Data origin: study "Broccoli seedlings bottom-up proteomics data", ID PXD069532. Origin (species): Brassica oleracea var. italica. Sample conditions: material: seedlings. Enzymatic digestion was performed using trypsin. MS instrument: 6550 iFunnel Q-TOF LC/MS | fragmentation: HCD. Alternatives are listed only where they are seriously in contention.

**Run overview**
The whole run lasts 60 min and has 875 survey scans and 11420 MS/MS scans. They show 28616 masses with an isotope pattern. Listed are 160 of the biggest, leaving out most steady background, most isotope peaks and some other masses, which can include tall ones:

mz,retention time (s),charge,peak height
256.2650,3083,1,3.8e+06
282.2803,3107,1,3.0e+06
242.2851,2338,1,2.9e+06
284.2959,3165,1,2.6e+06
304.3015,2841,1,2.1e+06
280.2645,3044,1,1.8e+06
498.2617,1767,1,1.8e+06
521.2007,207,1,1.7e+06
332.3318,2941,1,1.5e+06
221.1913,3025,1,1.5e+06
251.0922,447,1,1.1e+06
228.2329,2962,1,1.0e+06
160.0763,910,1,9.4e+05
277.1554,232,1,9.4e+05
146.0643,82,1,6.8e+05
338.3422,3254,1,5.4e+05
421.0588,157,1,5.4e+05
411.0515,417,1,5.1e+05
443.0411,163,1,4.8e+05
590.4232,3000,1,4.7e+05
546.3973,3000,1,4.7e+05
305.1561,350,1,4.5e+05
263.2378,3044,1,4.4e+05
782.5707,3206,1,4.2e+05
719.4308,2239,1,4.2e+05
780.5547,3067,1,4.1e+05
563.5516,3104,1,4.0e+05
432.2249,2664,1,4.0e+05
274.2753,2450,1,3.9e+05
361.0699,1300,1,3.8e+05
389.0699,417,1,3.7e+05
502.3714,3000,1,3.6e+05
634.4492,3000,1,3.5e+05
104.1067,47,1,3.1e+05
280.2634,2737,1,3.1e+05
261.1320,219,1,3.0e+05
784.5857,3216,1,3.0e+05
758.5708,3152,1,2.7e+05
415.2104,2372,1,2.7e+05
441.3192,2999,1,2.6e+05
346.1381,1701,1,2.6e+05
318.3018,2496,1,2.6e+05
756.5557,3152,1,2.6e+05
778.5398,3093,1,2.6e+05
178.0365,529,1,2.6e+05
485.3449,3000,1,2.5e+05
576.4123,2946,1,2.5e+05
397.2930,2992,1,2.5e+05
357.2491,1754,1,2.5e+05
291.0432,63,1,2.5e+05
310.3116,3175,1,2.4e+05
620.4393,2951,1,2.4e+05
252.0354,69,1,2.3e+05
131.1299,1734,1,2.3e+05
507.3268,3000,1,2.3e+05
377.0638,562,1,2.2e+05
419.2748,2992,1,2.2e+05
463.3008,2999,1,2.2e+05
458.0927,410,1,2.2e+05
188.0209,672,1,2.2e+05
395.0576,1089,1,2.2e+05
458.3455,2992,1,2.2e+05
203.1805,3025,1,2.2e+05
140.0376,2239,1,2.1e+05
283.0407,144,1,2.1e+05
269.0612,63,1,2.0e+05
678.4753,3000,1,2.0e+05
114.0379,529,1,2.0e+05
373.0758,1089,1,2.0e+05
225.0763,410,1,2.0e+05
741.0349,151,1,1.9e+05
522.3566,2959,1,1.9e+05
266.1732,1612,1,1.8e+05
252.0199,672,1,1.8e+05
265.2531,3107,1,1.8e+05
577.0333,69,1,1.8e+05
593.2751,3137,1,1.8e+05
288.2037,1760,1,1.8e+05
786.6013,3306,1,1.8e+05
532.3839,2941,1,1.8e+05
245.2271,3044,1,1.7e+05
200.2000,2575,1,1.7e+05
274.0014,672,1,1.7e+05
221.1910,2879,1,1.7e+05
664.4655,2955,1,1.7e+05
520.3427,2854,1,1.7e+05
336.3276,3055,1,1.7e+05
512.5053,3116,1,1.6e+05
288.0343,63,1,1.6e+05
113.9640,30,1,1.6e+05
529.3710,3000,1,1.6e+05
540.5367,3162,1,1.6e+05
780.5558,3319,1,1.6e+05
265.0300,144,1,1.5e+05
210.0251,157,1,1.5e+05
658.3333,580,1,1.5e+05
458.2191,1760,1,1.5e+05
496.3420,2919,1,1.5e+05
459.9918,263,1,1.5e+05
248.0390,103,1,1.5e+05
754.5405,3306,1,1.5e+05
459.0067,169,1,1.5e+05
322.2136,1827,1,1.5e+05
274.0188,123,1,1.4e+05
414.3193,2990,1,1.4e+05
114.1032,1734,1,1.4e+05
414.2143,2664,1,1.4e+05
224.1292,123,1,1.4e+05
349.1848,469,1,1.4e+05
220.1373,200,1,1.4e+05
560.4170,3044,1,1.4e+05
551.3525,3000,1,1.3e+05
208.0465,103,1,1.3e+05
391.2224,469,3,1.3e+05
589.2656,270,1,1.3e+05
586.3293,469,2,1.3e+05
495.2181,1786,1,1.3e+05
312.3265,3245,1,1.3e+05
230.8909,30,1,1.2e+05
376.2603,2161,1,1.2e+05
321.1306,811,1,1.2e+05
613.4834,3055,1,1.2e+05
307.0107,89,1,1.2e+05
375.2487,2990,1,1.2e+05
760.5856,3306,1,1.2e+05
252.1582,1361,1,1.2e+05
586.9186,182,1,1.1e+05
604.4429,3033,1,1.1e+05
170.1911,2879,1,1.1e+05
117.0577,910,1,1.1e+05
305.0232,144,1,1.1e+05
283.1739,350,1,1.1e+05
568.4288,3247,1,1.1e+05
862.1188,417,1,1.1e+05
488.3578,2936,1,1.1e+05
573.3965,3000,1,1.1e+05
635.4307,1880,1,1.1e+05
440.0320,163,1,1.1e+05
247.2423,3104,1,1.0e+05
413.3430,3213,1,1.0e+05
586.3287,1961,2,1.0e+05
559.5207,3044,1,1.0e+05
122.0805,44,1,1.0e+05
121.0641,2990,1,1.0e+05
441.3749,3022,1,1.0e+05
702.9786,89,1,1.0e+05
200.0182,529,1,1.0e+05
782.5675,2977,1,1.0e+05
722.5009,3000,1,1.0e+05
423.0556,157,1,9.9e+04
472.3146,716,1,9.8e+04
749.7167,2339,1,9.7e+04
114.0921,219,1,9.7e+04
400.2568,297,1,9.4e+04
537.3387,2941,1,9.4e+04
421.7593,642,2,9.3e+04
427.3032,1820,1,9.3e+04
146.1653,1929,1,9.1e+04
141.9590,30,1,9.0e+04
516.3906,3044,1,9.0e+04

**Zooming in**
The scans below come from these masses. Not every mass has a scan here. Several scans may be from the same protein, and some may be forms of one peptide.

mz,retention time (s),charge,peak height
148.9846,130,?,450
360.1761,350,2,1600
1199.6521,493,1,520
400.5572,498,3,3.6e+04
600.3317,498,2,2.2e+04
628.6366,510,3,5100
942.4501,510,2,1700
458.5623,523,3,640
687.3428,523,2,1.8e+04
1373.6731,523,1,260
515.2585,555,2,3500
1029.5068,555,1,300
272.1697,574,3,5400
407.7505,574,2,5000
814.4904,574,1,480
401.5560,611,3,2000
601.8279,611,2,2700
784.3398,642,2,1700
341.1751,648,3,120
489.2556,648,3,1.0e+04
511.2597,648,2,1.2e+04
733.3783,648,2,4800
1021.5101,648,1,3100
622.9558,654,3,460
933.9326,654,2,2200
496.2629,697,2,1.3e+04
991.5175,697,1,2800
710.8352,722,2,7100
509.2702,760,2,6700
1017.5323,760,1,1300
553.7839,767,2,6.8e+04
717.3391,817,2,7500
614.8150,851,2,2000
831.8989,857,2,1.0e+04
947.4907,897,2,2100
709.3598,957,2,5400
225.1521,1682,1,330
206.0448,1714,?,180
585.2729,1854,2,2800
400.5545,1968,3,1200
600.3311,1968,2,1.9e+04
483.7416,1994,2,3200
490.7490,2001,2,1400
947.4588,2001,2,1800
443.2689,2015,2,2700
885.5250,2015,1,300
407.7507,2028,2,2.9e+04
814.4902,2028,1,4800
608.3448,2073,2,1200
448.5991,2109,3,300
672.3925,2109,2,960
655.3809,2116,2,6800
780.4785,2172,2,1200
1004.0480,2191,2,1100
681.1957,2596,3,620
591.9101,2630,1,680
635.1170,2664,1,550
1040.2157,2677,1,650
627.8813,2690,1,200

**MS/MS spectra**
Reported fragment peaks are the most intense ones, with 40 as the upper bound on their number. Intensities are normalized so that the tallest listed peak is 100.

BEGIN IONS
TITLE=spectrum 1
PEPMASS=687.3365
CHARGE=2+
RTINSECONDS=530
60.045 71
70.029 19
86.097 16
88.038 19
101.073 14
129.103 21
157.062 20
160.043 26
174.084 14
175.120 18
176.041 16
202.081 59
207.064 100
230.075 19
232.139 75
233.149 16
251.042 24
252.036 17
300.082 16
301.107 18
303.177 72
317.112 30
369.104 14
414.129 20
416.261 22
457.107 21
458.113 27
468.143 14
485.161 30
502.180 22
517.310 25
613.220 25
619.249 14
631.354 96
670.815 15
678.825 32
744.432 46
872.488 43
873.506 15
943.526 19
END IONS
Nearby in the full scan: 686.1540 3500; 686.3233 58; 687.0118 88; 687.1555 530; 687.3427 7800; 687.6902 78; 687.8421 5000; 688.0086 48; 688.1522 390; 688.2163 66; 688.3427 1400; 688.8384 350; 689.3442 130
Interpreted peaks:
175.120,y1
232.139,y2
303.177,y3
416.261,y4
517.310,y5
631.354,y6
744.432,y7
872.488,y8
943.526,y9
202.081,b2
317.112,b3
502.180,b5
300.082,b3-NH3
414.129,b4-NH3
485.161,b5-NH3
613.220,b6-NH3
60.045,a1
174.084,a2
678.825,precursor-NH3++
230.075,internal ND
86.097,imm. L/I
88.038,imm. D
Likeliest peptide: SNDNAQINTLAGR
Chance of being right: 99%
From: 11S globulin (BOLC5T29001H, A0A3P6F2H2)

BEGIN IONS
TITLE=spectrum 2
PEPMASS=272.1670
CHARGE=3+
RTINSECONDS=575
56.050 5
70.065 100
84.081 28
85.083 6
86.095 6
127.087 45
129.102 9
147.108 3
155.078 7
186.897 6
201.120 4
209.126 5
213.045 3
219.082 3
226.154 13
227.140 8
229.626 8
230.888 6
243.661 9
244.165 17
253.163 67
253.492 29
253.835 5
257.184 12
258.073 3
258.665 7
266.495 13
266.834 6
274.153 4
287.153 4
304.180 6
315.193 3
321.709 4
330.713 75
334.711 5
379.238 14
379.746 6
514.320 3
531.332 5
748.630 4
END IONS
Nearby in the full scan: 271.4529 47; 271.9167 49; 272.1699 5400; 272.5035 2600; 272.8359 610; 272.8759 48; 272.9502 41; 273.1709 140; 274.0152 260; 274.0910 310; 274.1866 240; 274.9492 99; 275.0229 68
Interpreted peaks:
244.165,y2
330.713,y5++
379.238,y6++
253.163,y6+++
229.626,b4++
129.102,y1-H2O
226.154,y2-H2O
227.140,y2-NH3
127.087,a2
274.153,a3
266.495,precursor-NH3+++
70.065,imm. P
84.081,imm. K-NH3
86.095,imm. L/I
85.083,imm. K-NH3 isotope
Likeliest peptide: GPFRIPK
Chance of being right: 98%
From: Bifunctional inhibitor/plant lipid transfer protein/seed storage helical domain-containing protein (BOLC1T03708H, A0A3P6GAV5)

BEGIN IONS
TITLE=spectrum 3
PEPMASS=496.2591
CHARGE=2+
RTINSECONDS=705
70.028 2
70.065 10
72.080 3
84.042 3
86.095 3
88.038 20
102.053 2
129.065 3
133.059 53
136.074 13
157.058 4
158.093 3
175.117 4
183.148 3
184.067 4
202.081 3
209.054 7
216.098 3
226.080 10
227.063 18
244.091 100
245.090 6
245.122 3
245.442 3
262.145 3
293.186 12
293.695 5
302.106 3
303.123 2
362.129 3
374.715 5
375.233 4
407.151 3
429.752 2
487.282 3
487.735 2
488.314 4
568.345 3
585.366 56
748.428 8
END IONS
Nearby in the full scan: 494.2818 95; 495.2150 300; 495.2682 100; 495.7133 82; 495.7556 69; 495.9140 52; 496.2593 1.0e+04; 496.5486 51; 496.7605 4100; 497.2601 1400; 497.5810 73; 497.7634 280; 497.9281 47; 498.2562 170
Interpreted peaks:
175.117,y1
262.145,y2
375.233,y3
488.314,y4
585.366,y5
293.186,y5++
748.428,y6
374.715,y6++
244.091,b2
407.151,b3
158.093,y1-NH3
245.122,y2-NH3
568.345,y5-NH3
226.080,b2-H2O
227.063,b2-NH3
88.038,a1
216.098,a2
70.065,imm. P
84.042,imm. Q-NH3
86.095,imm. L/I
136.074,imm. Y
Likeliest peptide: DQYPLISR
Chance of being right: 98%
From: Oleosin (BOLC7T45893H, A0A3P6E7Z2)

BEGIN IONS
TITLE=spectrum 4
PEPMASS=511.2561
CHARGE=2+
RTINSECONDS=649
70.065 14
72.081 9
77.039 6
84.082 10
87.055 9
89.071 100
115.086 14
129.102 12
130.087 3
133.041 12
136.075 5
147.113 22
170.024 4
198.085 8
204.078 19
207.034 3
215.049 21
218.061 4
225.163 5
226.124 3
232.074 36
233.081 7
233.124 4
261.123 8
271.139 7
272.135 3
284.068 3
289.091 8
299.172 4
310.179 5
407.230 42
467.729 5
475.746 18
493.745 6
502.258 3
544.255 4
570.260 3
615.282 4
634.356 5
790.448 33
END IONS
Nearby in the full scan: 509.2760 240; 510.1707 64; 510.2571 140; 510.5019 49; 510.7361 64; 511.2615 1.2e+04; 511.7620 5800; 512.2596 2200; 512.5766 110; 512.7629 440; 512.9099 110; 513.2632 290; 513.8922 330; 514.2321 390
Interpreted peaks:
147.113,y1
310.179,y2
407.230,y3
634.356,y5
790.448,y7
475.746,y8++
232.074,b2
615.282,b6
129.102,y1-H2O
130.087,y1-NH3
204.078,a2
502.258,precursor-H2O++
218.061,internal C(+57.02)G
261.123,internal PY
271.139,internal GVN
70.065,imm. P
72.081,imm. V
84.082,imm. K-NH3
87.055,imm. N
136.075,imm. Y
Likeliest peptide: AC(+57.02)GVNIPYK
Chance of being right: 99%
From: Non-specific lipid-transfer protein B (WAX9B, Q42642) (or a close relative)

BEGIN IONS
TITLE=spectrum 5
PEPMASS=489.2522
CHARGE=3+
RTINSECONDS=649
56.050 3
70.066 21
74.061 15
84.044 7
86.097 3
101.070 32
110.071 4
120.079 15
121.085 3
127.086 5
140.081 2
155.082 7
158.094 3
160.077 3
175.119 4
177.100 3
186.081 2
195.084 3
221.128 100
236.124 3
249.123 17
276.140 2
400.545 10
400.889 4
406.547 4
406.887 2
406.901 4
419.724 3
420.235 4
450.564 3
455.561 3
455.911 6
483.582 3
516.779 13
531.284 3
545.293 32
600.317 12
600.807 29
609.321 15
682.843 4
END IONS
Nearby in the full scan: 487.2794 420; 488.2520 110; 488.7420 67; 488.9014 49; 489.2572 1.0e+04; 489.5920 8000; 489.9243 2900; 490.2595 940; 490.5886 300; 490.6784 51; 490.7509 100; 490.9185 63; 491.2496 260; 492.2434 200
Interpreted peaks:
175.119,y1
531.284,y4
419.724,y7++
516.779,y9++
545.293,y10++
609.321,y11++
406.547,y11+++
249.123,b2
158.094,y1-NH3
600.317,y11-H2O++
600.807,y11-NH3++
74.061,a1
221.128,a2
483.582,precursor-NH3+++
127.086,internal GP-CO
155.082,internal GP
70.066,imm. P
84.044,imm. E-H2O
86.097,imm. L/I
101.070,imm. Q
110.071,imm. H
120.079,imm. F
Likeliest peptide: TFQGPPHGIQVER
Chance of being right: 99%
From: Ribulose bisphosphate carboxylase large chain (rbcL, P48686)

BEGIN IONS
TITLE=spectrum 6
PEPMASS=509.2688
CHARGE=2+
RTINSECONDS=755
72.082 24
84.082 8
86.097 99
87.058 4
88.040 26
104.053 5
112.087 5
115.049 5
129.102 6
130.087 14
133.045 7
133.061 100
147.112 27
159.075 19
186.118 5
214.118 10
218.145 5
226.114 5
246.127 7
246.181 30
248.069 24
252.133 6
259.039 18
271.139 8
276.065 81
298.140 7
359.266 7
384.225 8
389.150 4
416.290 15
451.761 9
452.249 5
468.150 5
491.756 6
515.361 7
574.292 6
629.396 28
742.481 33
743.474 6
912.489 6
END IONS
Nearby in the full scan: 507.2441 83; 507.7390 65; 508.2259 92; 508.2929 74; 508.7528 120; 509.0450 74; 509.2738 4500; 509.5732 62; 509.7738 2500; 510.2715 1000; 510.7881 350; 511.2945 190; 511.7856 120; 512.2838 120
Interpreted peaks:
147.112,y1
246.181,y2
359.266,y3
416.290,y4
515.361,y5
629.396,y6
742.481,y7
451.761,y8++
276.065,b2
389.150,b3
129.102,y1-H2O
130.087,y1-NH3
88.040,a1
248.069,a2
214.118,internal NV
271.139,internal NVG
384.225,internal INVG
72.082,imm. V
84.082,imm. K-NH3
86.097,imm. L/I
133.045,imm. C(cam)
Likeliest peptide: DC(+57.02)INVGIVK
Chance of being right: 99%
From: Uncharacterized protein (BOLC9T55136H, A0A3P6DF70)

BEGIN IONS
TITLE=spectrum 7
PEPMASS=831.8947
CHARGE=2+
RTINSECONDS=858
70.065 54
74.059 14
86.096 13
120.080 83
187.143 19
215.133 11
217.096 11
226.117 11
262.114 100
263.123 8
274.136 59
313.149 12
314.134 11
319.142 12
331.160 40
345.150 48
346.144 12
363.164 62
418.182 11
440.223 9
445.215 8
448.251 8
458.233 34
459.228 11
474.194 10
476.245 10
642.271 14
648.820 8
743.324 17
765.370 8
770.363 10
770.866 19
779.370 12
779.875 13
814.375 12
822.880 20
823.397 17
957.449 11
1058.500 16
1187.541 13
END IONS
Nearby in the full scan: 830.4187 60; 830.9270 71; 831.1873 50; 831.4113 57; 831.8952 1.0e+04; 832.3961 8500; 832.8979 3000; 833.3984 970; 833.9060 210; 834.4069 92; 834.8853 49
Interpreted peaks:
274.136,y3
331.160,y4
418.182,y5
642.271,y7
743.324,y8
957.449,y10
1058.500,y11
1187.541,y12
262.114,b2
363.164,b3
476.245,b4
779.370,b15++
313.149,y4-H2O
345.150,b3-H2O
346.144,b3-NH3
458.233,b4-H2O
459.228,b4-NH3
770.363,b15-H2O++
770.866,b15-NH3++
448.251,a4
822.880,precursor-H2O++
823.397,precursor-NH3++
226.117,internal GPA
70.065,imm. P
74.059,imm. T
86.096,imm. L/I
120.080,imm. F
779.875,b15++ isotope
Likeliest peptide: FNTIETTLTHSSGPAS
Chance of being right: 99%
From: 11S globulin (BOLC7T43205H, A0A3P6EW49)

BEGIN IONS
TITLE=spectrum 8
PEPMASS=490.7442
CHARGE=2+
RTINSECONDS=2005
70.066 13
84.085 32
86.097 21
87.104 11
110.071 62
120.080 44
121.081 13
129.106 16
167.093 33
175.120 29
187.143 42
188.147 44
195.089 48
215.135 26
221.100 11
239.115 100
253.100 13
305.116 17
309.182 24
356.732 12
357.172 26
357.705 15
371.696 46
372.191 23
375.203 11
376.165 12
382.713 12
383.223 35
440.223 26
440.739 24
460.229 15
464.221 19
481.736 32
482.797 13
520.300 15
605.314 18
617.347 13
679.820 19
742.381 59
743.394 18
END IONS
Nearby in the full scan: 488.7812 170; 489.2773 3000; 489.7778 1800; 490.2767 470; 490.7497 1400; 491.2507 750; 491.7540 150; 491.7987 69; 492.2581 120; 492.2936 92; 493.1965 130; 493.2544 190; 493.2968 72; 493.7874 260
Interpreted peaks:
175.120,y1
605.314,y5
742.381,y6
371.696,y6++
440.223,y7++
239.115,b2
221.100,b2-H2O
481.736,precursor-H2O++
86.097,imm. L/I
110.071,imm. H
Likeliest peptide: THHDITTR
Chance of being right: 95%
From: Oleosin (BOLC7T45893H, A0A3P6E7Z2)

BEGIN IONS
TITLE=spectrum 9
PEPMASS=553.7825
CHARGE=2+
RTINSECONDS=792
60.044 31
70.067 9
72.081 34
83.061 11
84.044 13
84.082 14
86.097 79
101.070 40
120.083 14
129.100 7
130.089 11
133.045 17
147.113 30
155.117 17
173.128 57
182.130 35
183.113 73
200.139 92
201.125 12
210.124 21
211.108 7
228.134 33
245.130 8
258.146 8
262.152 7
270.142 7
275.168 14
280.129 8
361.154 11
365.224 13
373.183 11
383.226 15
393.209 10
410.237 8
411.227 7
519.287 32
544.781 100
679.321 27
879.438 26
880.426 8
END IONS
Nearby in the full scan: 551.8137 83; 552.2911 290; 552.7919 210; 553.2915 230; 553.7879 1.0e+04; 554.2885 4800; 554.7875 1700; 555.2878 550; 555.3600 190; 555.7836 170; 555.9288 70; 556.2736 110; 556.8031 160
Interpreted peaks:
147.113,y1
275.168,y2
519.287,y4
679.321,y5
879.438,y7
228.134,b2
129.100,y1-H2O
130.089,y1-NH3
258.146,y2-NH3
210.124,b2-H2O
211.108,b2-NH3
410.237,b4-H2O
411.227,b4-NH3
101.070,a1
200.139,a2
544.781,precursor-H2O++
173.128,internal SI-CO
183.113,internal SI-H2O
201.125,internal SI
245.130,internal PF
361.154,internal SIC(+57.02)
373.183,internal PFQ
60.044,imm. S
70.067,imm. P
72.081,imm. V
84.044,imm. Q-NH3
86.097,imm. L/I
Likeliest peptide: QVSIC(+57.02)PFQK
Chance of being right: 99%
From: Bifunctional inhibitor/plant lipid transfer protein/seed storage helical domain-containing protein (BOLC3T13500H, A0A3P6A066)

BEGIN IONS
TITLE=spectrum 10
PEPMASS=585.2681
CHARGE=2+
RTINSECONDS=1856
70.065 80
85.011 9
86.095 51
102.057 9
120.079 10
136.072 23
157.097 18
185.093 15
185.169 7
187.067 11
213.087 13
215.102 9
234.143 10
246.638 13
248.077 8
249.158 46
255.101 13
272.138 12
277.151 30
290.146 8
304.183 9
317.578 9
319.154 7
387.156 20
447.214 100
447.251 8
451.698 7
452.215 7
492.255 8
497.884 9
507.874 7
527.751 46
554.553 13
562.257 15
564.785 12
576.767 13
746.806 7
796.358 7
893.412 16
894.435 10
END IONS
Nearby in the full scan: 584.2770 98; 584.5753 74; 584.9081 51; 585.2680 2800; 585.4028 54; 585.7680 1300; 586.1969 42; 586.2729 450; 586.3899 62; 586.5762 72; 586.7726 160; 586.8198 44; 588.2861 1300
Interpreted peaks:
492.255,y4
527.751,y8++
272.138,b2
387.156,b3
576.767,precursor-NH3++
70.065,imm. P
Likeliest peptide: DRDQYPYGR
Chance of being right: 85%
Lower-ranked matches: something else 15%
From: Oleosin (BOLC8T48598H, A0A3P6GN93)

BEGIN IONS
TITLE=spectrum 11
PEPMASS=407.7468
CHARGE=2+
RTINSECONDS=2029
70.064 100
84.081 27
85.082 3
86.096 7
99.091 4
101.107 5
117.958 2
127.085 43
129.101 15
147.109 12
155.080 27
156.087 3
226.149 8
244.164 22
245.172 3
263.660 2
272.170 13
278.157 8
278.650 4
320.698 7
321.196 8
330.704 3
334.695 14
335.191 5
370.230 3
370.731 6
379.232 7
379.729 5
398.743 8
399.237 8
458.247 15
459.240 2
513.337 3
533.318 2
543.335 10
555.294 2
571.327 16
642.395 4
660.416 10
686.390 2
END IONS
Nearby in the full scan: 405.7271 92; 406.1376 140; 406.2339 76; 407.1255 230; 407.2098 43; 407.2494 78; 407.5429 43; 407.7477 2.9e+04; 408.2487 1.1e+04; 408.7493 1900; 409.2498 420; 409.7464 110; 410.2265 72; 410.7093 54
Interpreted peaks:
147.109,y1
244.164,y2
660.416,y5
379.232,y6++
155.080,b2
458.247,b4
571.327,b5
334.695,b6++
129.101,y1-H2O
127.085,a2
543.335,a5
398.743,precursor-H2O++
399.237,precursor-NH3++
70.064,imm. P
84.081,imm. K-NH3
86.096,imm. L/I
101.107,imm. K
Likeliest peptide: GPFRIPK
Chance of being right: 95%
From: Bifunctional inhibitor/plant lipid transfer protein/seed storage helical domain-containing protein (BOLC1T03708H, A0A3P6GAV5)

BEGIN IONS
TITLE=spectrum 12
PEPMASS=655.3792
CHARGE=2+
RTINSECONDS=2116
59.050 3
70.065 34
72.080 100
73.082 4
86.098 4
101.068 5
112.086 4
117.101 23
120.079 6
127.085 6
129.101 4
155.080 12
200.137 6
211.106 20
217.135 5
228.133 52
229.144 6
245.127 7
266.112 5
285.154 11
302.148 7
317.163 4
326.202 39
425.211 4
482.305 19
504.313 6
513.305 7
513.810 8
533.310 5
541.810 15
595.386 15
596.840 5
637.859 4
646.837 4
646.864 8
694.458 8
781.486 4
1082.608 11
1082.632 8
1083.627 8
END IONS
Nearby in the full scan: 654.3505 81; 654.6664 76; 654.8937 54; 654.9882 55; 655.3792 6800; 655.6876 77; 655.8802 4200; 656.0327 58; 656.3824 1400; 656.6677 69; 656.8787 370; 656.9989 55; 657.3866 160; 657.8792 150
Interpreted peaks:
326.202,y3
482.305,y4
595.386,y5
694.458,y6
781.486,y7
513.305,y9++
1082.632,y10
541.810,y10++
228.133,b2
285.154,b3
533.310,y10-NH3++
596.840,y11-H2O++
211.106,b2-NH3
200.137,a2
646.864,precursor-NH3++
127.085,internal GP-CO
155.080,internal GP
245.127,internal PF
302.148,internal GPF
70.065,imm. P
72.080,imm. V
86.098,imm. L/I
112.086,imm. R-NH3
120.079,imm. F
513.810,y9++ isotope
1083.627,y10 isotope
Likeliest peptide: VQGPFSVIRPPL
Chance of being right: 99%
From: 11S globulin (BOLC7T43205H, A0A3P6EW49)

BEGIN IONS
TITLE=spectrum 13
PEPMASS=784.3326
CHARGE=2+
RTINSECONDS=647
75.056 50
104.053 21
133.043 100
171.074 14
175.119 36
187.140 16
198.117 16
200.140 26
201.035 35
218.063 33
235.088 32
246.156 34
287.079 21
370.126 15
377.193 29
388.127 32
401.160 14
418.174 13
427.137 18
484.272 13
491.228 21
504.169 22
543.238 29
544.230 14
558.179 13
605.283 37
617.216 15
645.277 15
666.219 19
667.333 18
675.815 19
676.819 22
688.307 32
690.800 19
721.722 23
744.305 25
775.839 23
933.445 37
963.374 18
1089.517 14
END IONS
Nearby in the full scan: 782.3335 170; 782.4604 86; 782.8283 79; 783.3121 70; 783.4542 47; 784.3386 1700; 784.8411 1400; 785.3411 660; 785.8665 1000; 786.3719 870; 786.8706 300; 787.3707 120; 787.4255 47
Interpreted peaks:
175.119,y1
246.156,y2
377.193,y3
605.283,y5
675.815,y12++
218.063,b2
617.216,b6-H2O
418.174,internal C(+57.02)TGV
104.053,imm. M
133.043,imm. C(cam)
Likeliest peptide: GC(+57.02)C(+57.02)TGVTNLNNMAR
Chance of being right: 90%
From: Non-specific lipid-transfer protein B (WAX9B, Q42642)

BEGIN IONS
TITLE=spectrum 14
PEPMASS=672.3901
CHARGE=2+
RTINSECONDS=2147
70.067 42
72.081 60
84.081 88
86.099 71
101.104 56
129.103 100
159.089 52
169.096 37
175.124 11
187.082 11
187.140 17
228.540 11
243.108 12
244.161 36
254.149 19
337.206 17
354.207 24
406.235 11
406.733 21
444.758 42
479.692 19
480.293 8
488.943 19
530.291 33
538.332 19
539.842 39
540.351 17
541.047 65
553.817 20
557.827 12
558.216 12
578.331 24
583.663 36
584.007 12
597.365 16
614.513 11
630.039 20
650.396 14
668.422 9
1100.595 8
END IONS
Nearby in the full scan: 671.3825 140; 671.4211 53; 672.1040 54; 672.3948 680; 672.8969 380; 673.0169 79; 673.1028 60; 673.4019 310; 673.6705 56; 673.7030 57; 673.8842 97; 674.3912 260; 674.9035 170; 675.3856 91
Interpreted peaks:
244.161,y2
597.365,y6
557.827,y10++
129.103,y1-H2O
70.067,imm. P
84.081,imm. K-NH3
86.099,imm. L/I
159.089,imm. W
Likeliest peptide: KTWFIAAGPKPK
Chance of being right: 90%
From: Uncharacterized protein (BOLC9T55136H, A0A3P6DF70)

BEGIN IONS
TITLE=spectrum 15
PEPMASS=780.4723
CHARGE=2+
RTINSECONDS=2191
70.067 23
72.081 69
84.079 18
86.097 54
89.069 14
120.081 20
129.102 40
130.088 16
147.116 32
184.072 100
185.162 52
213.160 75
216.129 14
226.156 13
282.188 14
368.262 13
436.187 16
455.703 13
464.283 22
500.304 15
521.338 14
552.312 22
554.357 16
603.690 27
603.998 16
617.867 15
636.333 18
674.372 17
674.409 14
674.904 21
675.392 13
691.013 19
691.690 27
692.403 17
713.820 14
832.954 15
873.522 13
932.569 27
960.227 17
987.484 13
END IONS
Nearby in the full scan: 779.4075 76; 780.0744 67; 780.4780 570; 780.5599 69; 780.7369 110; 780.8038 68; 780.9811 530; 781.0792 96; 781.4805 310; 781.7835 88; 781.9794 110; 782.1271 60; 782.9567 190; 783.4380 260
Interpreted peaks:
147.116,y1
932.569,y8
617.867,y11++
674.409,y12++
213.160,b2
500.304,b5
129.102,y1-H2O
130.088,y1-NH3
185.162,a2
226.156,internal KP
70.067,imm. P
72.081,imm. V
86.097,imm. L/I
120.081,imm. F
674.904,y12++ isotope
Likeliest peptide: LVLSSKPFPVVFVK
Chance of being right: 90%
From: Uncharacterized protein (BOLC9T55136H, A0A3P6DF70)

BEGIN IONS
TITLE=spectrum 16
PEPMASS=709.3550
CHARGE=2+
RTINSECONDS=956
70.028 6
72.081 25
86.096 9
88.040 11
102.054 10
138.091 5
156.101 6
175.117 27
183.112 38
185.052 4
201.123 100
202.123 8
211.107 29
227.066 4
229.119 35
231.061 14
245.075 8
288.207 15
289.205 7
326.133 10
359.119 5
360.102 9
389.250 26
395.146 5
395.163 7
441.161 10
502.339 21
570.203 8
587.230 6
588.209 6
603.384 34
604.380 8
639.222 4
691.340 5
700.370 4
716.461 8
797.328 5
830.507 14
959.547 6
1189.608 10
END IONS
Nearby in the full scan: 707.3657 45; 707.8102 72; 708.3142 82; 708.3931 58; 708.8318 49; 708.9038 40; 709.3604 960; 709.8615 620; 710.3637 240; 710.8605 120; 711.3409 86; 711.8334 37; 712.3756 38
Interpreted peaks:
175.117,y1
288.207,y2
389.250,y3
502.339,y4
603.384,y5
716.461,y6
830.507,y7
959.547,y8
1189.608,y10
229.119,b2
588.209,b5
211.107,b2-H2O
326.133,b3-H2O
441.161,b4-H2O
570.203,b5-H2O
797.328,b7-H2O
102.054,a1
201.123,a2
700.370,precursor-H2O++
227.066,internal DE-H2O
231.061,internal DD
245.075,internal DE
359.119,internal DEN
360.102,internal DDE
72.081,imm. V
86.096,imm. L/I
88.040,imm. D
Likeliest peptide: EVDDENLTLTLR
Chance of being right: 99%
From: Bet v I/Major latex protein domain-containing protein (BOLC1T01807H, A0A3P6F9M2)

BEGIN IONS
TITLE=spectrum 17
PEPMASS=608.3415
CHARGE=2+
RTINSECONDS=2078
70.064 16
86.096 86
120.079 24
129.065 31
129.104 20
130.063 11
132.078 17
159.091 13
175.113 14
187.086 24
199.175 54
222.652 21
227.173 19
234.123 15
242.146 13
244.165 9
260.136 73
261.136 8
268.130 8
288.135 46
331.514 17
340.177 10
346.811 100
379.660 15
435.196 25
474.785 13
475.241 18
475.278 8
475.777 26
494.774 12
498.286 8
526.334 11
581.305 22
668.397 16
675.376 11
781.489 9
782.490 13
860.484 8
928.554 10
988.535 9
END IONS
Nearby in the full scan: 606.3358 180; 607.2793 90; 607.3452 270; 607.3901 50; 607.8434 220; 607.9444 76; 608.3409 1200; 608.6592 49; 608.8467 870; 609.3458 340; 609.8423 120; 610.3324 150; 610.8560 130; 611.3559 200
Interpreted peaks:
244.165,y2
526.334,y5
668.397,y7
781.489,y8
928.554,y9
288.135,b2
435.196,b3
260.136,a2
70.064,imm. P
86.096,imm. L/I
120.079,imm. F
159.091,imm. W
Likeliest peptide: TWFIAAGPKPK
Chance of being right: 99%
From: Uncharacterized protein (BOLC9T55136H, A0A3P6DF70)

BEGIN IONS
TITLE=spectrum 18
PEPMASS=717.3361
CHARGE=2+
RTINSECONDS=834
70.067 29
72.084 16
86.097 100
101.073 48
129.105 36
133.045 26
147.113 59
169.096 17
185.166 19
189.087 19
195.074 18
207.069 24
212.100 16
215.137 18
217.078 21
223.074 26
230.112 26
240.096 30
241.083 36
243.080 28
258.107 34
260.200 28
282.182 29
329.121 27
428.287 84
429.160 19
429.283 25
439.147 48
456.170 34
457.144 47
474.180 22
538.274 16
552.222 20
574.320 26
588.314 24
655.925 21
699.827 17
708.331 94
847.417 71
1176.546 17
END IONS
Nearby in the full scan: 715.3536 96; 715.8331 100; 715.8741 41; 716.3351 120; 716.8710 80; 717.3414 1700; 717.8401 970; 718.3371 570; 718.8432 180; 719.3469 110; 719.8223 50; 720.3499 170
Interpreted peaks:
147.113,y1
260.200,y2
428.287,y4
588.314,y5
847.417,y7
258.107,b2
474.180,b4
240.096,b2-H2O
241.083,b2-NH3
456.170,b4-H2O
230.112,a2
708.331,precursor-H2O++
169.096,internal PA
215.137,internal TI
282.182,internal PAL
70.067,imm. P
86.097,imm. L/I
Likeliest peptide: QEDTIC(+57.02)VC(+57.02)PALK
Chance of being right: 99%
From: Bifunctional inhibitor/plant lipid transfer protein/seed storage helical domain-containing protein (BOLC8T48701H, A0A3P6GH33)

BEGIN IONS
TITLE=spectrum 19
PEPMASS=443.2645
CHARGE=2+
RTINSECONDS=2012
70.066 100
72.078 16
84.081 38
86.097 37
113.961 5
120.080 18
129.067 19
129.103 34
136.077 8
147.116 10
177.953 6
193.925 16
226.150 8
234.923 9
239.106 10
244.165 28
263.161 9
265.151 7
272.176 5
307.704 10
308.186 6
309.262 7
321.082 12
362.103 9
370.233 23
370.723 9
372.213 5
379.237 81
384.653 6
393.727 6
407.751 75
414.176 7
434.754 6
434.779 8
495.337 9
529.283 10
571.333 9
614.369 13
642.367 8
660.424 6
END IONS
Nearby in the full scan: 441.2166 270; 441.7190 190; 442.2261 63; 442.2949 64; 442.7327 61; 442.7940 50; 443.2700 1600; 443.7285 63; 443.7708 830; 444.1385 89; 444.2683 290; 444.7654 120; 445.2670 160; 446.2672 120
Compared with scan 2, this peptide measures about 71.04 Da heavier. Recurring here: that scan's y2 and y6++. Moved by the same mass, divided by the ion's charge: that scan's b4++ to 265.151 (b5++ here).
Interpreted peaks:
244.165,y2
660.424,y5
379.237,y6++
407.751,y7++
129.067,b2
529.283,b5
265.151,b5++
642.367,b6
129.103,y1-H2O
495.337,y4-H2O
370.723,y6-NH3++
434.754,precursor-NH3++
70.066,imm. P
84.081,imm. K-NH3
86.097,imm. L/I
120.080,imm. F
Likeliest peptide: AGPFRIPK
Chance of being right: 95%
From: Bifunctional inhibitor/plant lipid transfer protein/seed storage helical domain-containing protein (BOLC1T03708H, A0A3P6GAV5)

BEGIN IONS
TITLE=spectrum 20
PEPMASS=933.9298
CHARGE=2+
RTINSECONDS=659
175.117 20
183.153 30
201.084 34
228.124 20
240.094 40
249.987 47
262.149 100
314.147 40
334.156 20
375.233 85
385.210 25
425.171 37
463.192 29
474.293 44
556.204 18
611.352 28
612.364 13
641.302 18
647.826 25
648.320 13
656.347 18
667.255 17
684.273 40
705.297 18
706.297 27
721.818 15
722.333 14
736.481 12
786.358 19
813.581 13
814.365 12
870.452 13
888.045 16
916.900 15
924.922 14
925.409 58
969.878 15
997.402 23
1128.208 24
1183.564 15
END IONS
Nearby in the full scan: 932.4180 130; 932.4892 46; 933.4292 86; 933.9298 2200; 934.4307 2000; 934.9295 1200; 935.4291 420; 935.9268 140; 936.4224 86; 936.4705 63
Interpreted peaks:
175.117,y1
262.149,y2
375.233,y3
474.293,y4
611.352,y5
870.452,y7
1183.564,y10
240.094,b2
425.171,b4
556.204,b5
684.273,b6
997.402,b9
647.826,y11-NH3++
667.255,b6-NH3
924.922,precursor-H2O++
925.409,precursor-NH3++
Likeliest peptide: (-17.03)-QQGQMQGQQMQHVISR
Chance of being right: 99%
From: a variant or close relative of Bifunctional inhibitor/plant lipid transfer protein/seed storage helical domain-containing protein (BOLC1T03708H, A0A3P6GAV5)

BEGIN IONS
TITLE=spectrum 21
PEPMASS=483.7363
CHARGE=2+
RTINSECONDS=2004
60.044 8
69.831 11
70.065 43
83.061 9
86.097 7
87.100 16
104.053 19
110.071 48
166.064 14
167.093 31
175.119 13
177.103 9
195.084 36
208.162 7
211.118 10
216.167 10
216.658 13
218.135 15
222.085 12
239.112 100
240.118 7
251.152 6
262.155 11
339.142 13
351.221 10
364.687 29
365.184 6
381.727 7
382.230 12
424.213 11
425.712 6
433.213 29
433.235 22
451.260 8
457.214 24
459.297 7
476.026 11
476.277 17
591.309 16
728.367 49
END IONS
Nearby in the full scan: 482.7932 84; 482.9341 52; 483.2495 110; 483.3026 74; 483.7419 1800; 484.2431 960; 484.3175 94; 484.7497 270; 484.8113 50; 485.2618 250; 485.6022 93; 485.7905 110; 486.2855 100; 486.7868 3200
Interpreted peaks:
175.119,y1
262.155,y2
476.277,y4
591.309,y5
728.367,y6
364.687,y6++
433.213,y7++
239.112,b2
424.213,y7-H2O++
211.118,a2
60.044,imm. S
86.097,imm. L/I
110.071,imm. H
Likeliest peptide: THHDITSR
Chance of being right: 99%
From: Oleosin (BOLC8T48598H, A0A3P6GN93)

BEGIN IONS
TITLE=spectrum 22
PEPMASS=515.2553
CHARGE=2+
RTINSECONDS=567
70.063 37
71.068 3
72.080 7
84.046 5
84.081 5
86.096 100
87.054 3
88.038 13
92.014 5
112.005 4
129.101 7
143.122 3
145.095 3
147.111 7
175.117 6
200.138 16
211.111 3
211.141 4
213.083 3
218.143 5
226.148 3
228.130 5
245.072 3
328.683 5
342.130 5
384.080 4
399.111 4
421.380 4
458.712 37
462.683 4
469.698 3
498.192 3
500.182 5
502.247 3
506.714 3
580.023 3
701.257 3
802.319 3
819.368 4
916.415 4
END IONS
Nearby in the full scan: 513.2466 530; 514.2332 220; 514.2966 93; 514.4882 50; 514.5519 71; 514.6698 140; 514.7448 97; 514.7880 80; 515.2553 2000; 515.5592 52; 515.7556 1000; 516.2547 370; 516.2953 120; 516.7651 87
Interpreted peaks:
147.111,y1
218.143,y2
819.368,y7
916.415,y8
458.712,y8++
211.141,b2
129.101,y1-H2O
200.138,y2-H2O
213.083,internal PD
245.072,internal DE
70.063,imm. P
84.081,imm. K-NH3
86.096,imm. L/I
88.038,imm. D
71.068,imm. P isotope
Likeliest peptide: IPDELDEAK
Chance of being right: 85%
Lower-ranked matches: something else 15%
From: Oleosin (BOLC3T16223H, A0A3P6B831)

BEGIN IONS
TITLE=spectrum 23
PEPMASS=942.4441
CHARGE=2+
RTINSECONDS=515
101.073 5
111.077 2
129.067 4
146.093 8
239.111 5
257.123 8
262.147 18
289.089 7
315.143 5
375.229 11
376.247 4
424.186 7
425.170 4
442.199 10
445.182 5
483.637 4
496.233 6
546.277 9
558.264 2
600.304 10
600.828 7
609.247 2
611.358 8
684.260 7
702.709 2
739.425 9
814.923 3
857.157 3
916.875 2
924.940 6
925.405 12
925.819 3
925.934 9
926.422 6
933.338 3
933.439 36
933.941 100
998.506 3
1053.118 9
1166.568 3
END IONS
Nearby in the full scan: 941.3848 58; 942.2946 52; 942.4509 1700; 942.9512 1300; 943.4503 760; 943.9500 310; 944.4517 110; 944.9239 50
Compared with scan 20, this peptide measures about 17.03 Da heavier. Shared peaks include scan 20's y2, y3 and y5. Shifted by that mass: scan 20's b2 to 257.123, b4 to 442.199.
Interpreted peaks:
262.147,y2
375.229,y3
611.358,y5
739.425,y6
998.506,y8
257.123,b2
442.199,b4
1166.568,y10-NH3
239.111,b2-H2O
424.186,b4-H2O
425.170,b4-NH3
684.260,b6-NH3
101.073,a1
933.439,precursor-H2O++
933.941,precursor-NH3++
445.182,internal QGQM
Likeliest peptide: QQGQMQGQQMQHVISR
Chance of being right: 90%
From: a variant or close relative of Bifunctional inhibitor/plant lipid transfer protein/seed storage helical domain-containing protein (BOLC1T03708H, A0A3P6GAV5)

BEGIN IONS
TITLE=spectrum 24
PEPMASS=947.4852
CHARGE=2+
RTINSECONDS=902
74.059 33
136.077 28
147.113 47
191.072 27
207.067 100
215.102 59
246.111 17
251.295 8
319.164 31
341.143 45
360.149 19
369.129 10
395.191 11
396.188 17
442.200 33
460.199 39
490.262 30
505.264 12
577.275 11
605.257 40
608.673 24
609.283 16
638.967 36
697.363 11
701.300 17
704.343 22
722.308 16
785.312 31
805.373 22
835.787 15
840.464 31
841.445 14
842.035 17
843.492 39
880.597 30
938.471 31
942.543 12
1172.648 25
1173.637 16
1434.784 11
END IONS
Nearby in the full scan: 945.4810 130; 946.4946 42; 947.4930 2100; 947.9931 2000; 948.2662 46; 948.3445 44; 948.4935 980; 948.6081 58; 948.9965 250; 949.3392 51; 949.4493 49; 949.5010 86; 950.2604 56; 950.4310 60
Interpreted peaks:
147.113,y1
505.264,y5
843.492,y8
1172.648,y11
1434.784,y13
215.102,b2
460.199,b5
341.143,b4-H2O
605.257,b6-H2O
805.373,b8-H2O
74.059,imm. T
136.077,imm. Y
Likeliest peptide: (+42.01)-ATSGTYVTEVPLKGTAEK
Chance of being right: 90%
From: Bet v I/Major latex protein domain-containing protein (BOLC1T01807H, A0A3P6F9M2)

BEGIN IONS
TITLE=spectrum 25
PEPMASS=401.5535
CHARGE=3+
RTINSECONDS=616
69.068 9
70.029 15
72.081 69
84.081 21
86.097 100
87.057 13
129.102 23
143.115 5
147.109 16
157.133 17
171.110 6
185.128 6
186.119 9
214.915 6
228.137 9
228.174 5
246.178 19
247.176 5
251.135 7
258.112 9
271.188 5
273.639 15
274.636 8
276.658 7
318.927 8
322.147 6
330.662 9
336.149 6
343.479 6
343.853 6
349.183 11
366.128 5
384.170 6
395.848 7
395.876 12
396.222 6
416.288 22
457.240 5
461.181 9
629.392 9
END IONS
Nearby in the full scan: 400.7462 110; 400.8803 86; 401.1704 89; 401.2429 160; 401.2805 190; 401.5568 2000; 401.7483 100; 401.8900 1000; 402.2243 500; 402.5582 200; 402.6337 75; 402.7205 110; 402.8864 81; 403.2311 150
Relative to scan 6, this peptide measures about 185.12 Da heavier. Shared peaks include scan 6's y2, y4 and y6. Moved by the same mass: that scan's b2 to 461.181 (b4 here).
Interpreted peaks:
246.178,y2
416.288,y4
629.392,y6
461.181,b4
129.102,y1-H2O
336.149,b6-NH3++
395.876,precursor-NH3+++
228.137,internal IN
72.081,imm. V
84.081,imm. K-NH3
86.097,imm. L/I
87.057,imm. N
Likeliest peptide: GKDC(+57.02)INVGIVK
Chance of being right: 90%
From: Uncharacterized protein (BOLC9T55136H, A0A3P6DF70)

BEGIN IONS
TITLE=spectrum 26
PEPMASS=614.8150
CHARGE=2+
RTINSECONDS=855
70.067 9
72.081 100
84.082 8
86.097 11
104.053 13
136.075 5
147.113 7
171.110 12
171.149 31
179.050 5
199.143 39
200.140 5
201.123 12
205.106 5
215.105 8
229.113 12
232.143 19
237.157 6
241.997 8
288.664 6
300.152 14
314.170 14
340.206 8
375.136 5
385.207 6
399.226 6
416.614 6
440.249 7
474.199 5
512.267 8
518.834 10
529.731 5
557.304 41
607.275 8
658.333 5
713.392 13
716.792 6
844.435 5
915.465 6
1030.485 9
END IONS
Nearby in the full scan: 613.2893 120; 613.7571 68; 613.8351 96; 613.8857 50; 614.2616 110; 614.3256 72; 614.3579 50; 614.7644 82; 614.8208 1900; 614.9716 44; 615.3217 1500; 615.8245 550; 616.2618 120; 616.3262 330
Interpreted peaks:
232.143,y2
557.304,y5
713.392,y7
844.435,y8
915.465,y9
1030.485,y10
199.143,b2
314.170,b3
385.207,b4
171.149,a2
375.136,internal DAMG
70.067,imm. P
72.081,imm. V
86.097,imm. L/I
104.053,imm. M
Likeliest peptide: VVDAMGVPIDGR
Chance of being right: 99%
From: ATP synthase subunit alpha (BOLC4T23499H, A0A3P6C9T6)

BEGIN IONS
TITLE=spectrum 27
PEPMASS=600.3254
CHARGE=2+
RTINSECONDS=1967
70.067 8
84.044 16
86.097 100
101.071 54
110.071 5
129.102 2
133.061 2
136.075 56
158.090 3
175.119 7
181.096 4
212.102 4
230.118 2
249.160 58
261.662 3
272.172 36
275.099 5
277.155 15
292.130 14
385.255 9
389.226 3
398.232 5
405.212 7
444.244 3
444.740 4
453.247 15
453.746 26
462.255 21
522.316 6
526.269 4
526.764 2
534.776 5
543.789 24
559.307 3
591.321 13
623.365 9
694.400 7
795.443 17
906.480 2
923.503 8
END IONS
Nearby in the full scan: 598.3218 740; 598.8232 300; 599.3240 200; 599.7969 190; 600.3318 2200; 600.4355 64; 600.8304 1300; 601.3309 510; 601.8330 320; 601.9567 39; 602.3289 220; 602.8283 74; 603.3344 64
Interpreted peaks:
175.119,y1
272.172,y2
385.255,y3
522.316,y4
623.365,y5
694.400,y6
795.443,y7
398.232,y7++
923.503,y8
462.255,y8++
543.789,y9++
277.155,b2
405.212,b3
158.090,y1-NH3
389.226,y7-H2O++
906.480,y8-NH3
453.247,y8-H2O++
453.746,y8-NH3++
534.776,y9-H2O++
249.160,a2
591.321,precursor-H2O++
292.130,internal YQ
70.067,imm. P
84.044,imm. Q-NH3
86.097,imm. L/I
101.071,imm. Q
110.071,imm. H
136.075,imm. Y
Likeliest peptide: IYQTATHLPR
Chance of being right: 99%
From: Bifunctional inhibitor/plant lipid transfer protein/seed storage helical domain-containing protein (BOLC3T13500H, A0A3P6A066)

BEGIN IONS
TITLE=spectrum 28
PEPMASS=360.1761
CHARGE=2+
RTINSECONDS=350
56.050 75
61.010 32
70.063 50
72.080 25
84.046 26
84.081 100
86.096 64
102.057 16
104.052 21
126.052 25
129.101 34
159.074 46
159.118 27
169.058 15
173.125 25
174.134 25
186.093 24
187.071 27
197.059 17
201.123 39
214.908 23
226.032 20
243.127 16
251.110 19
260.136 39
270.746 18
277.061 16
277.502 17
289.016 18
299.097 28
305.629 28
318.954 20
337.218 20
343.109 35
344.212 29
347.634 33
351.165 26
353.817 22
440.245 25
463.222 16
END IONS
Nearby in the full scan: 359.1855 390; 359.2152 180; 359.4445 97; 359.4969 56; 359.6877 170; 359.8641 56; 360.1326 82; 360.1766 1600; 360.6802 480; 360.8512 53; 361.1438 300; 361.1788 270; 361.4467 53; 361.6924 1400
Interpreted peaks: -
Likeliest peptide: unknown

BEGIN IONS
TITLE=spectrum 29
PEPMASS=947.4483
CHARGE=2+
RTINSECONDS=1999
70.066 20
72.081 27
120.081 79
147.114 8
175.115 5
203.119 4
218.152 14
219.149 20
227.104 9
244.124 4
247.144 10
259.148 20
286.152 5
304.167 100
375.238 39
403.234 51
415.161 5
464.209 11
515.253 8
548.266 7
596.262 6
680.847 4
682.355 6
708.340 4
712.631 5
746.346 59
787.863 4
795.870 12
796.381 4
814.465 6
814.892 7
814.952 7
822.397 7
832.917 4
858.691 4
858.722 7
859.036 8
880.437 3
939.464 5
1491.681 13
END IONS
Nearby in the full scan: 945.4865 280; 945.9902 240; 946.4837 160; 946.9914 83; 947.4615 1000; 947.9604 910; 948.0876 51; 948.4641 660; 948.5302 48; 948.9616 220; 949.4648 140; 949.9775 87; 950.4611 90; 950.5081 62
Interpreted peaks:
147.114,y1
218.152,y2
464.209,y4
708.340,y6
822.397,y7
1491.681,y13
746.346,y13++
795.870,y14++
304.167,b3
403.234,b4
286.152,b3-H2O
375.238,a4
219.149,internal FV-CO
227.104,internal PE
247.144,internal FV
70.066,imm. P
72.081,imm. V
120.081,imm. F
Likeliest peptide: VGFVPESENLNIMMDAK
Chance of being right: 90%
From: Uncharacterized protein (BOLC9T55136H, A0A3P6DF70)

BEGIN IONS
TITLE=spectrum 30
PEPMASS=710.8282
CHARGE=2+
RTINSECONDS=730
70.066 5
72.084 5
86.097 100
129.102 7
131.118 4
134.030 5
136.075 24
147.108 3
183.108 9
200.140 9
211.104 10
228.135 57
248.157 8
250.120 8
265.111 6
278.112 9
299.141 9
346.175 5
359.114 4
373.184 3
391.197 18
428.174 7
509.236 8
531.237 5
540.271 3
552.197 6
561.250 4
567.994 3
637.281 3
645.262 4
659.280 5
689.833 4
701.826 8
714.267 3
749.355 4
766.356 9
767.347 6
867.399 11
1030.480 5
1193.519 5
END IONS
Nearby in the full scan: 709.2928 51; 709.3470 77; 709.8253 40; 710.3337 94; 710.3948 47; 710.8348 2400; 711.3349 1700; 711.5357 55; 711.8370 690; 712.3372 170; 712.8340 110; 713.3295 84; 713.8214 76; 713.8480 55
Interpreted peaks:
248.157,y2
540.271,y4
766.356,y6
867.399,y7
1030.480,y8
1193.519,y9
228.135,b2
391.197,b3
129.102,y1-H2O
211.104,b2-NH3
373.184,b3-H2O
200.140,a2
701.826,precursor-H2O++
250.120,internal NY-CO
278.112,internal NY
70.066,imm. P
86.097,imm. L/I
136.075,imm. Y
Likeliest peptide: LNYYTPEYETK
Chance of being right: 99%
From: Ribulose bisphosphate carboxylase large chain (rbcL, P48686)

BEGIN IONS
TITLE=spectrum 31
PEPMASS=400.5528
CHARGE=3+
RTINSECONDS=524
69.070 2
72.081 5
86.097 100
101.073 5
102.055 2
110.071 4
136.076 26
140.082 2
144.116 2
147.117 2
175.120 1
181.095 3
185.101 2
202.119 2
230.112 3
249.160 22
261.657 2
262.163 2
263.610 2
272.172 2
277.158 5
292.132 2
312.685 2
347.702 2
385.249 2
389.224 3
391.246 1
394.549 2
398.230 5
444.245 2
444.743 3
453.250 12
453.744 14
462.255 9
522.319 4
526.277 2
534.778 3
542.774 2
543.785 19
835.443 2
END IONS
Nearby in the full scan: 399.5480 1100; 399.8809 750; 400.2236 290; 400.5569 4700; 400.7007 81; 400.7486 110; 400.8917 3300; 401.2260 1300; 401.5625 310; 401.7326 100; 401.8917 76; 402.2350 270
The same neutral mass as scan 27, in a different charge state, but 24 min earlier. Shared peaks include scan 27's b2, y1, y2, y3, y4, y7++, y8++ and y9++.
Interpreted peaks:
175.120,y1
272.172,y2
385.249,y3
522.319,y4
261.657,y4++
347.702,y6++
398.230,y7++
462.255,y8++
543.785,y9++
277.158,b2
389.224,y7-H2O++
453.250,y8-H2O++
453.744,y8-NH3++
534.778,y9-H2O++
249.160,a2
394.549,precursor-H2O+++
202.119,internal QT-CO
230.112,internal QT
86.097,imm. L/I
110.071,imm. H
136.076,imm. Y
Likeliest peptide: IYQTATHLPR
Chance of being right: 99%
From: Bifunctional inhibitor/plant lipid transfer protein/seed storage helical domain-containing protein (BOLC3T13500H, A0A3P6A066)

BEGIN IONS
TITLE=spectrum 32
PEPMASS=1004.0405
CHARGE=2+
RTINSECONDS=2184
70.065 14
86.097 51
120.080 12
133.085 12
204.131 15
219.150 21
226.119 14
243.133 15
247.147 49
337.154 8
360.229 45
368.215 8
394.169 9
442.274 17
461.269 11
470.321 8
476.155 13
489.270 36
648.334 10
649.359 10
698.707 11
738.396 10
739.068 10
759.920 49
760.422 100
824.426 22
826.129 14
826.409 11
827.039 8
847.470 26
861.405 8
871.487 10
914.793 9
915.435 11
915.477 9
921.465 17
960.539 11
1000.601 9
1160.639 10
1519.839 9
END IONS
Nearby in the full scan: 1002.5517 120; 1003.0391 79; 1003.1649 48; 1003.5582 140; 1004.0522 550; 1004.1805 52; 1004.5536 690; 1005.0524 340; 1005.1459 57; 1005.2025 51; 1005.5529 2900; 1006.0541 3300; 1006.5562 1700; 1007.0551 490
Interpreted peaks:
204.131,y2
649.359,y6
847.470,y8
960.539,y9
759.920,y14++
824.426,y15++
247.147,b2
360.229,b3
489.270,b4
1160.639,b10
219.150,a2
226.119,internal PQ
243.133,internal IE
70.065,imm. P
86.097,imm. L/I
120.080,imm. F
Likeliest peptide: FVIEPQGLYLPTFLNAGK
Chance of being right: 90%
From: 11S globulin (BOLC5T29001H, A0A3P6F2H2)

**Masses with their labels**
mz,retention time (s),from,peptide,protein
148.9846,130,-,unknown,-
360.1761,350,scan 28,unknown,-
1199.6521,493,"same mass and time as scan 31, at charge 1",IYQTATHLPR,Bifunctional inhibitor/plant lipid transfer protein/seed storage helical domain-containing protein (A0A3P6A066)
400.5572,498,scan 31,IYQTATHLPR,Bifunctional inhibitor/plant lipid transfer protein/seed storage helical domain-containing protein (A0A3P6A066)
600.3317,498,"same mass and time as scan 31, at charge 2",IYQTATHLPR,Bifunctional inhibitor/plant lipid transfer protein/seed storage helical domain-containing protein (A0A3P6A066)
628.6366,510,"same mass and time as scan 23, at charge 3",QQGQMQGQQMQHVISR,a variant or close relative of Bifunctional inhibitor/plant lipid transfer protein/seed storage helical domain-containing protein (A0A3P6GAV5)
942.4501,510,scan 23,QQGQMQGQQMQHVISR,a variant or close relative of Bifunctional inhibitor/plant lipid transfer protein/seed storage helical domain-containing protein (A0A3P6GAV5)
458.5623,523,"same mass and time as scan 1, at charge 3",SNDNAQINTLAGR,11S globulin (A0A3P6F2H2)
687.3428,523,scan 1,SNDNAQINTLAGR,11S globulin (A0A3P6F2H2)
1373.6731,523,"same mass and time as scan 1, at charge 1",SNDNAQINTLAGR,11S globulin (A0A3P6F2H2)
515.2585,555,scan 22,IPDELDEAK,Oleosin (A0A3P6B831)
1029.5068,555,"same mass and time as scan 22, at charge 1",IPDELDEAK,Oleosin (A0A3P6B831)
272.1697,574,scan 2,GPFRIPK,Bifunctional inhibitor/plant lipid transfer protein/seed storage helical domain-containing protein (A0A3P6GAV5)
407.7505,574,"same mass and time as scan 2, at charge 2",GPFRIPK,Bifunctional inhibitor/plant lipid transfer protein/seed storage helical domain-containing protein (A0A3P6GAV5)
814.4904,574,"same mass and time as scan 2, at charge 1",GPFRIPK,Bifunctional inhibitor/plant lipid transfer protein/seed storage helical domain-containing protein (A0A3P6GAV5)
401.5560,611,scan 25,GKDC(+57.02)INVGIVK,Uncharacterized protein (A0A3P6DF70)
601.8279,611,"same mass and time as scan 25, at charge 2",GKDC(+57.02)INVGIVK,Uncharacterized protein (A0A3P6DF70)
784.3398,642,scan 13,GC(+57.02)C(+57.02)TGVTNLNNMAR,WAX9B
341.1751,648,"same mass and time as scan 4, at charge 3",AC(+57.02)GVNIPYK,WAX9B (or a close relative)
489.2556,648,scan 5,TFQGPPHGIQVER,rbcL
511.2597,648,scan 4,AC(+57.02)GVNIPYK,WAX9B (or a close relative)
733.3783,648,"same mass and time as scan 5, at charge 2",TFQGPPHGIQVER,rbcL
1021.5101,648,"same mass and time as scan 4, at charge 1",AC(+57.02)GVNIPYK,WAX9B (or a close relative)
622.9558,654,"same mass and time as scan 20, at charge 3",(-17.03)-QQGQMQGQQMQHVISR,a variant or close relative of Bifunctional inhibitor/plant lipid transfer protein/seed storage helical domain-containing protein (A0A3P6GAV5)
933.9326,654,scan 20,(-17.03)-QQGQMQGQQMQHVISR,a variant or close relative of Bifunctional inhibitor/plant lipid transfer protein/seed storage helical domain-containing protein (A0A3P6GAV5)
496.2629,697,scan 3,DQYPLISR,Oleosin (A0A3P6E7Z2)
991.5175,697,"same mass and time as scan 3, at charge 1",DQYPLISR,Oleosin (A0A3P6E7Z2)
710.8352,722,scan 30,LNYYTPEYETK,rbcL
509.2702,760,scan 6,DC(+57.02)INVGIVK,Uncharacterized protein (A0A3P6DF70)
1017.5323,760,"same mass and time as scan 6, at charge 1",DC(+57.02)INVGIVK,Uncharacterized protein (A0A3P6DF70)
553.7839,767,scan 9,QVSIC(+57.02)PFQK,Bifunctional inhibitor/plant lipid transfer protein/seed storage helical domain-containing protein (A0A3P6A066)
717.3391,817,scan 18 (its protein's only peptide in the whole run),QEDTIC(+57.02)VC(+57.02)PALK,Bifunctional inhibitor/plant lipid transfer protein/seed storage helical domain-containing protein (A0A3P6GH33) (rests on one peptide)
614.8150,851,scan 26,VVDAMGVPIDGR,ATP synthase subunit alpha (A0A3P6C9T6)
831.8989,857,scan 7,FNTIETTLTHSSGPAS,11S globulin (A0A3P6EW49)
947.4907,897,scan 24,(+42.01)-ATSGTYVTEVPLKGTAEK,Bet v I/Major latex protein domain-containing protein (A0A3P6F9M2)
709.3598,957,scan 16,EVDDENLTLTLR,Bet v I/Major latex protein domain-containing protein (A0A3P6F9M2)
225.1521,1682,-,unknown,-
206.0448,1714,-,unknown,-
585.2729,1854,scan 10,DRDQYPYGR,Oleosin (A0A3P6GN93)
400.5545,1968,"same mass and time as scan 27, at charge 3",IYQTATHLPR,Bifunctional inhibitor/plant lipid transfer protein/seed storage helical domain-containing protein (A0A3P6A066)
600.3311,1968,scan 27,IYQTATHLPR,Bifunctional inhibitor/plant lipid transfer protein/seed storage helical domain-containing protein (A0A3P6A066)
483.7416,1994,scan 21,THHDITSR,Oleosin (A0A3P6GN93)
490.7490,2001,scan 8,THHDITTR,Oleosin (A0A3P6E7Z2)
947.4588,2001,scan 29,VGFVPESENLNIMMDAK,Uncharacterized protein (A0A3P6DF70)
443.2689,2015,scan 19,AGPFRIPK,Bifunctional inhibitor/plant lipid transfer protein/seed storage helical domain-containing protein (A0A3P6GAV5)
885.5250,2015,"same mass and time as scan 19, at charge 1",AGPFRIPK,Bifunctional inhibitor/plant lipid transfer protein/seed storage helical domain-containing protein (A0A3P6GAV5)
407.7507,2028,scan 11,GPFRIPK,Bifunctional inhibitor/plant lipid transfer protein/seed storage helical domain-containing protein (A0A3P6GAV5)
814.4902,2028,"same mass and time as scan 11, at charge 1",GPFRIPK,Bifunctional inhibitor/plant lipid transfer protein/seed storage helical domain-containing protein (A0A3P6GAV5)
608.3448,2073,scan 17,TWFIAAGPKPK,Uncharacterized protein (A0A3P6DF70)
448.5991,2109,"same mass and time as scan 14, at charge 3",KTWFIAAGPKPK,Uncharacterized protein (A0A3P6DF70)
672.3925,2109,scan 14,KTWFIAAGPKPK,Uncharacterized protein (A0A3P6DF70)
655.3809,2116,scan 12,VQGPFSVIRPPL,11S globulin (A0A3P6EW49)
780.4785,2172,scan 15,LVLSSKPFPVVFVK,Uncharacterized protein (A0A3P6DF70)
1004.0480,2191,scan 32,FVIEPQGLYLPTFLNAGK,11S globulin (A0A3P6F2H2)
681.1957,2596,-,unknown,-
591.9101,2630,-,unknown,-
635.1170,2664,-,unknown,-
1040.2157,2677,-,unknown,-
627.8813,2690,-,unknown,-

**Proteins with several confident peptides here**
- Scans 1 and 32: 2 peptides of 11S globulin (BOLC5T29001H, A0A3P6F2H2). These scans cover residues 70-87 and 402-414 of its 465 residues.
- Scans 2, 11, 19, 20 and 23: 3 peptides of Bifunctional inhibitor/plant lipid transfer protein/seed storage helical domain-containing protein (BOLC1T03708H, A0A3P6GAV5) or of its close relatives.
- Scans 3 and 8: 2 peptides of Oleosin (BOLC7T45893H, A0A3P6E7Z2). These scans cover residues 7-22 of its 186 residues.
- Scans 4 and 13: 2 peptides of Non-specific lipid-transfer protein B (WAX9B, Q42642). These scans cover residues 52-65 and 98-106 of its 117 residues. 1 of the peptides could also come from a close relative.
- Scans 5 and 30: 2 peptides of Ribulose bisphosphate carboxylase large chain (rbcL, P48686). These scans cover residues 22-32 and 147-159 of its 479 residues.
- Scans 6, 14, 15, 17, 25 and 29: 6 peptides of Uncharacterized protein (BOLC9T55136H, A0A3P6DF70). These scans cover residues 87-103, 123-134, 164-174 and 182-195 of its 197 residues.
- Scans 7 and 12: 2 peptides of 11S globulin (BOLC7T43205H, A0A3P6EW49). These scans cover residues 278-289 and 465-480 of its 489 residues.
- Scans 9, 27 and 31: 2 peptides of Bifunctional inhibitor/plant lipid transfer protein/seed storage helical domain-containing protein (BOLC3T13500H, A0A3P6A066). These scans cover residues 155-164 and 170-178 of its 186 residues.
- Scans 10 and 21: 2 peptides of Oleosin (BOLC8T48598H, A0A3P6GN93). These scans cover residues 7-14 and 23-31 of its 180 residues.
- Scans 16 and 24: 2 peptides of Bet v I/Major latex protein domain-containing protein (BOLC1T01807H, A0A3P6F9M2). These scans cover residues 2-19 and 74-85 of its 151 residues.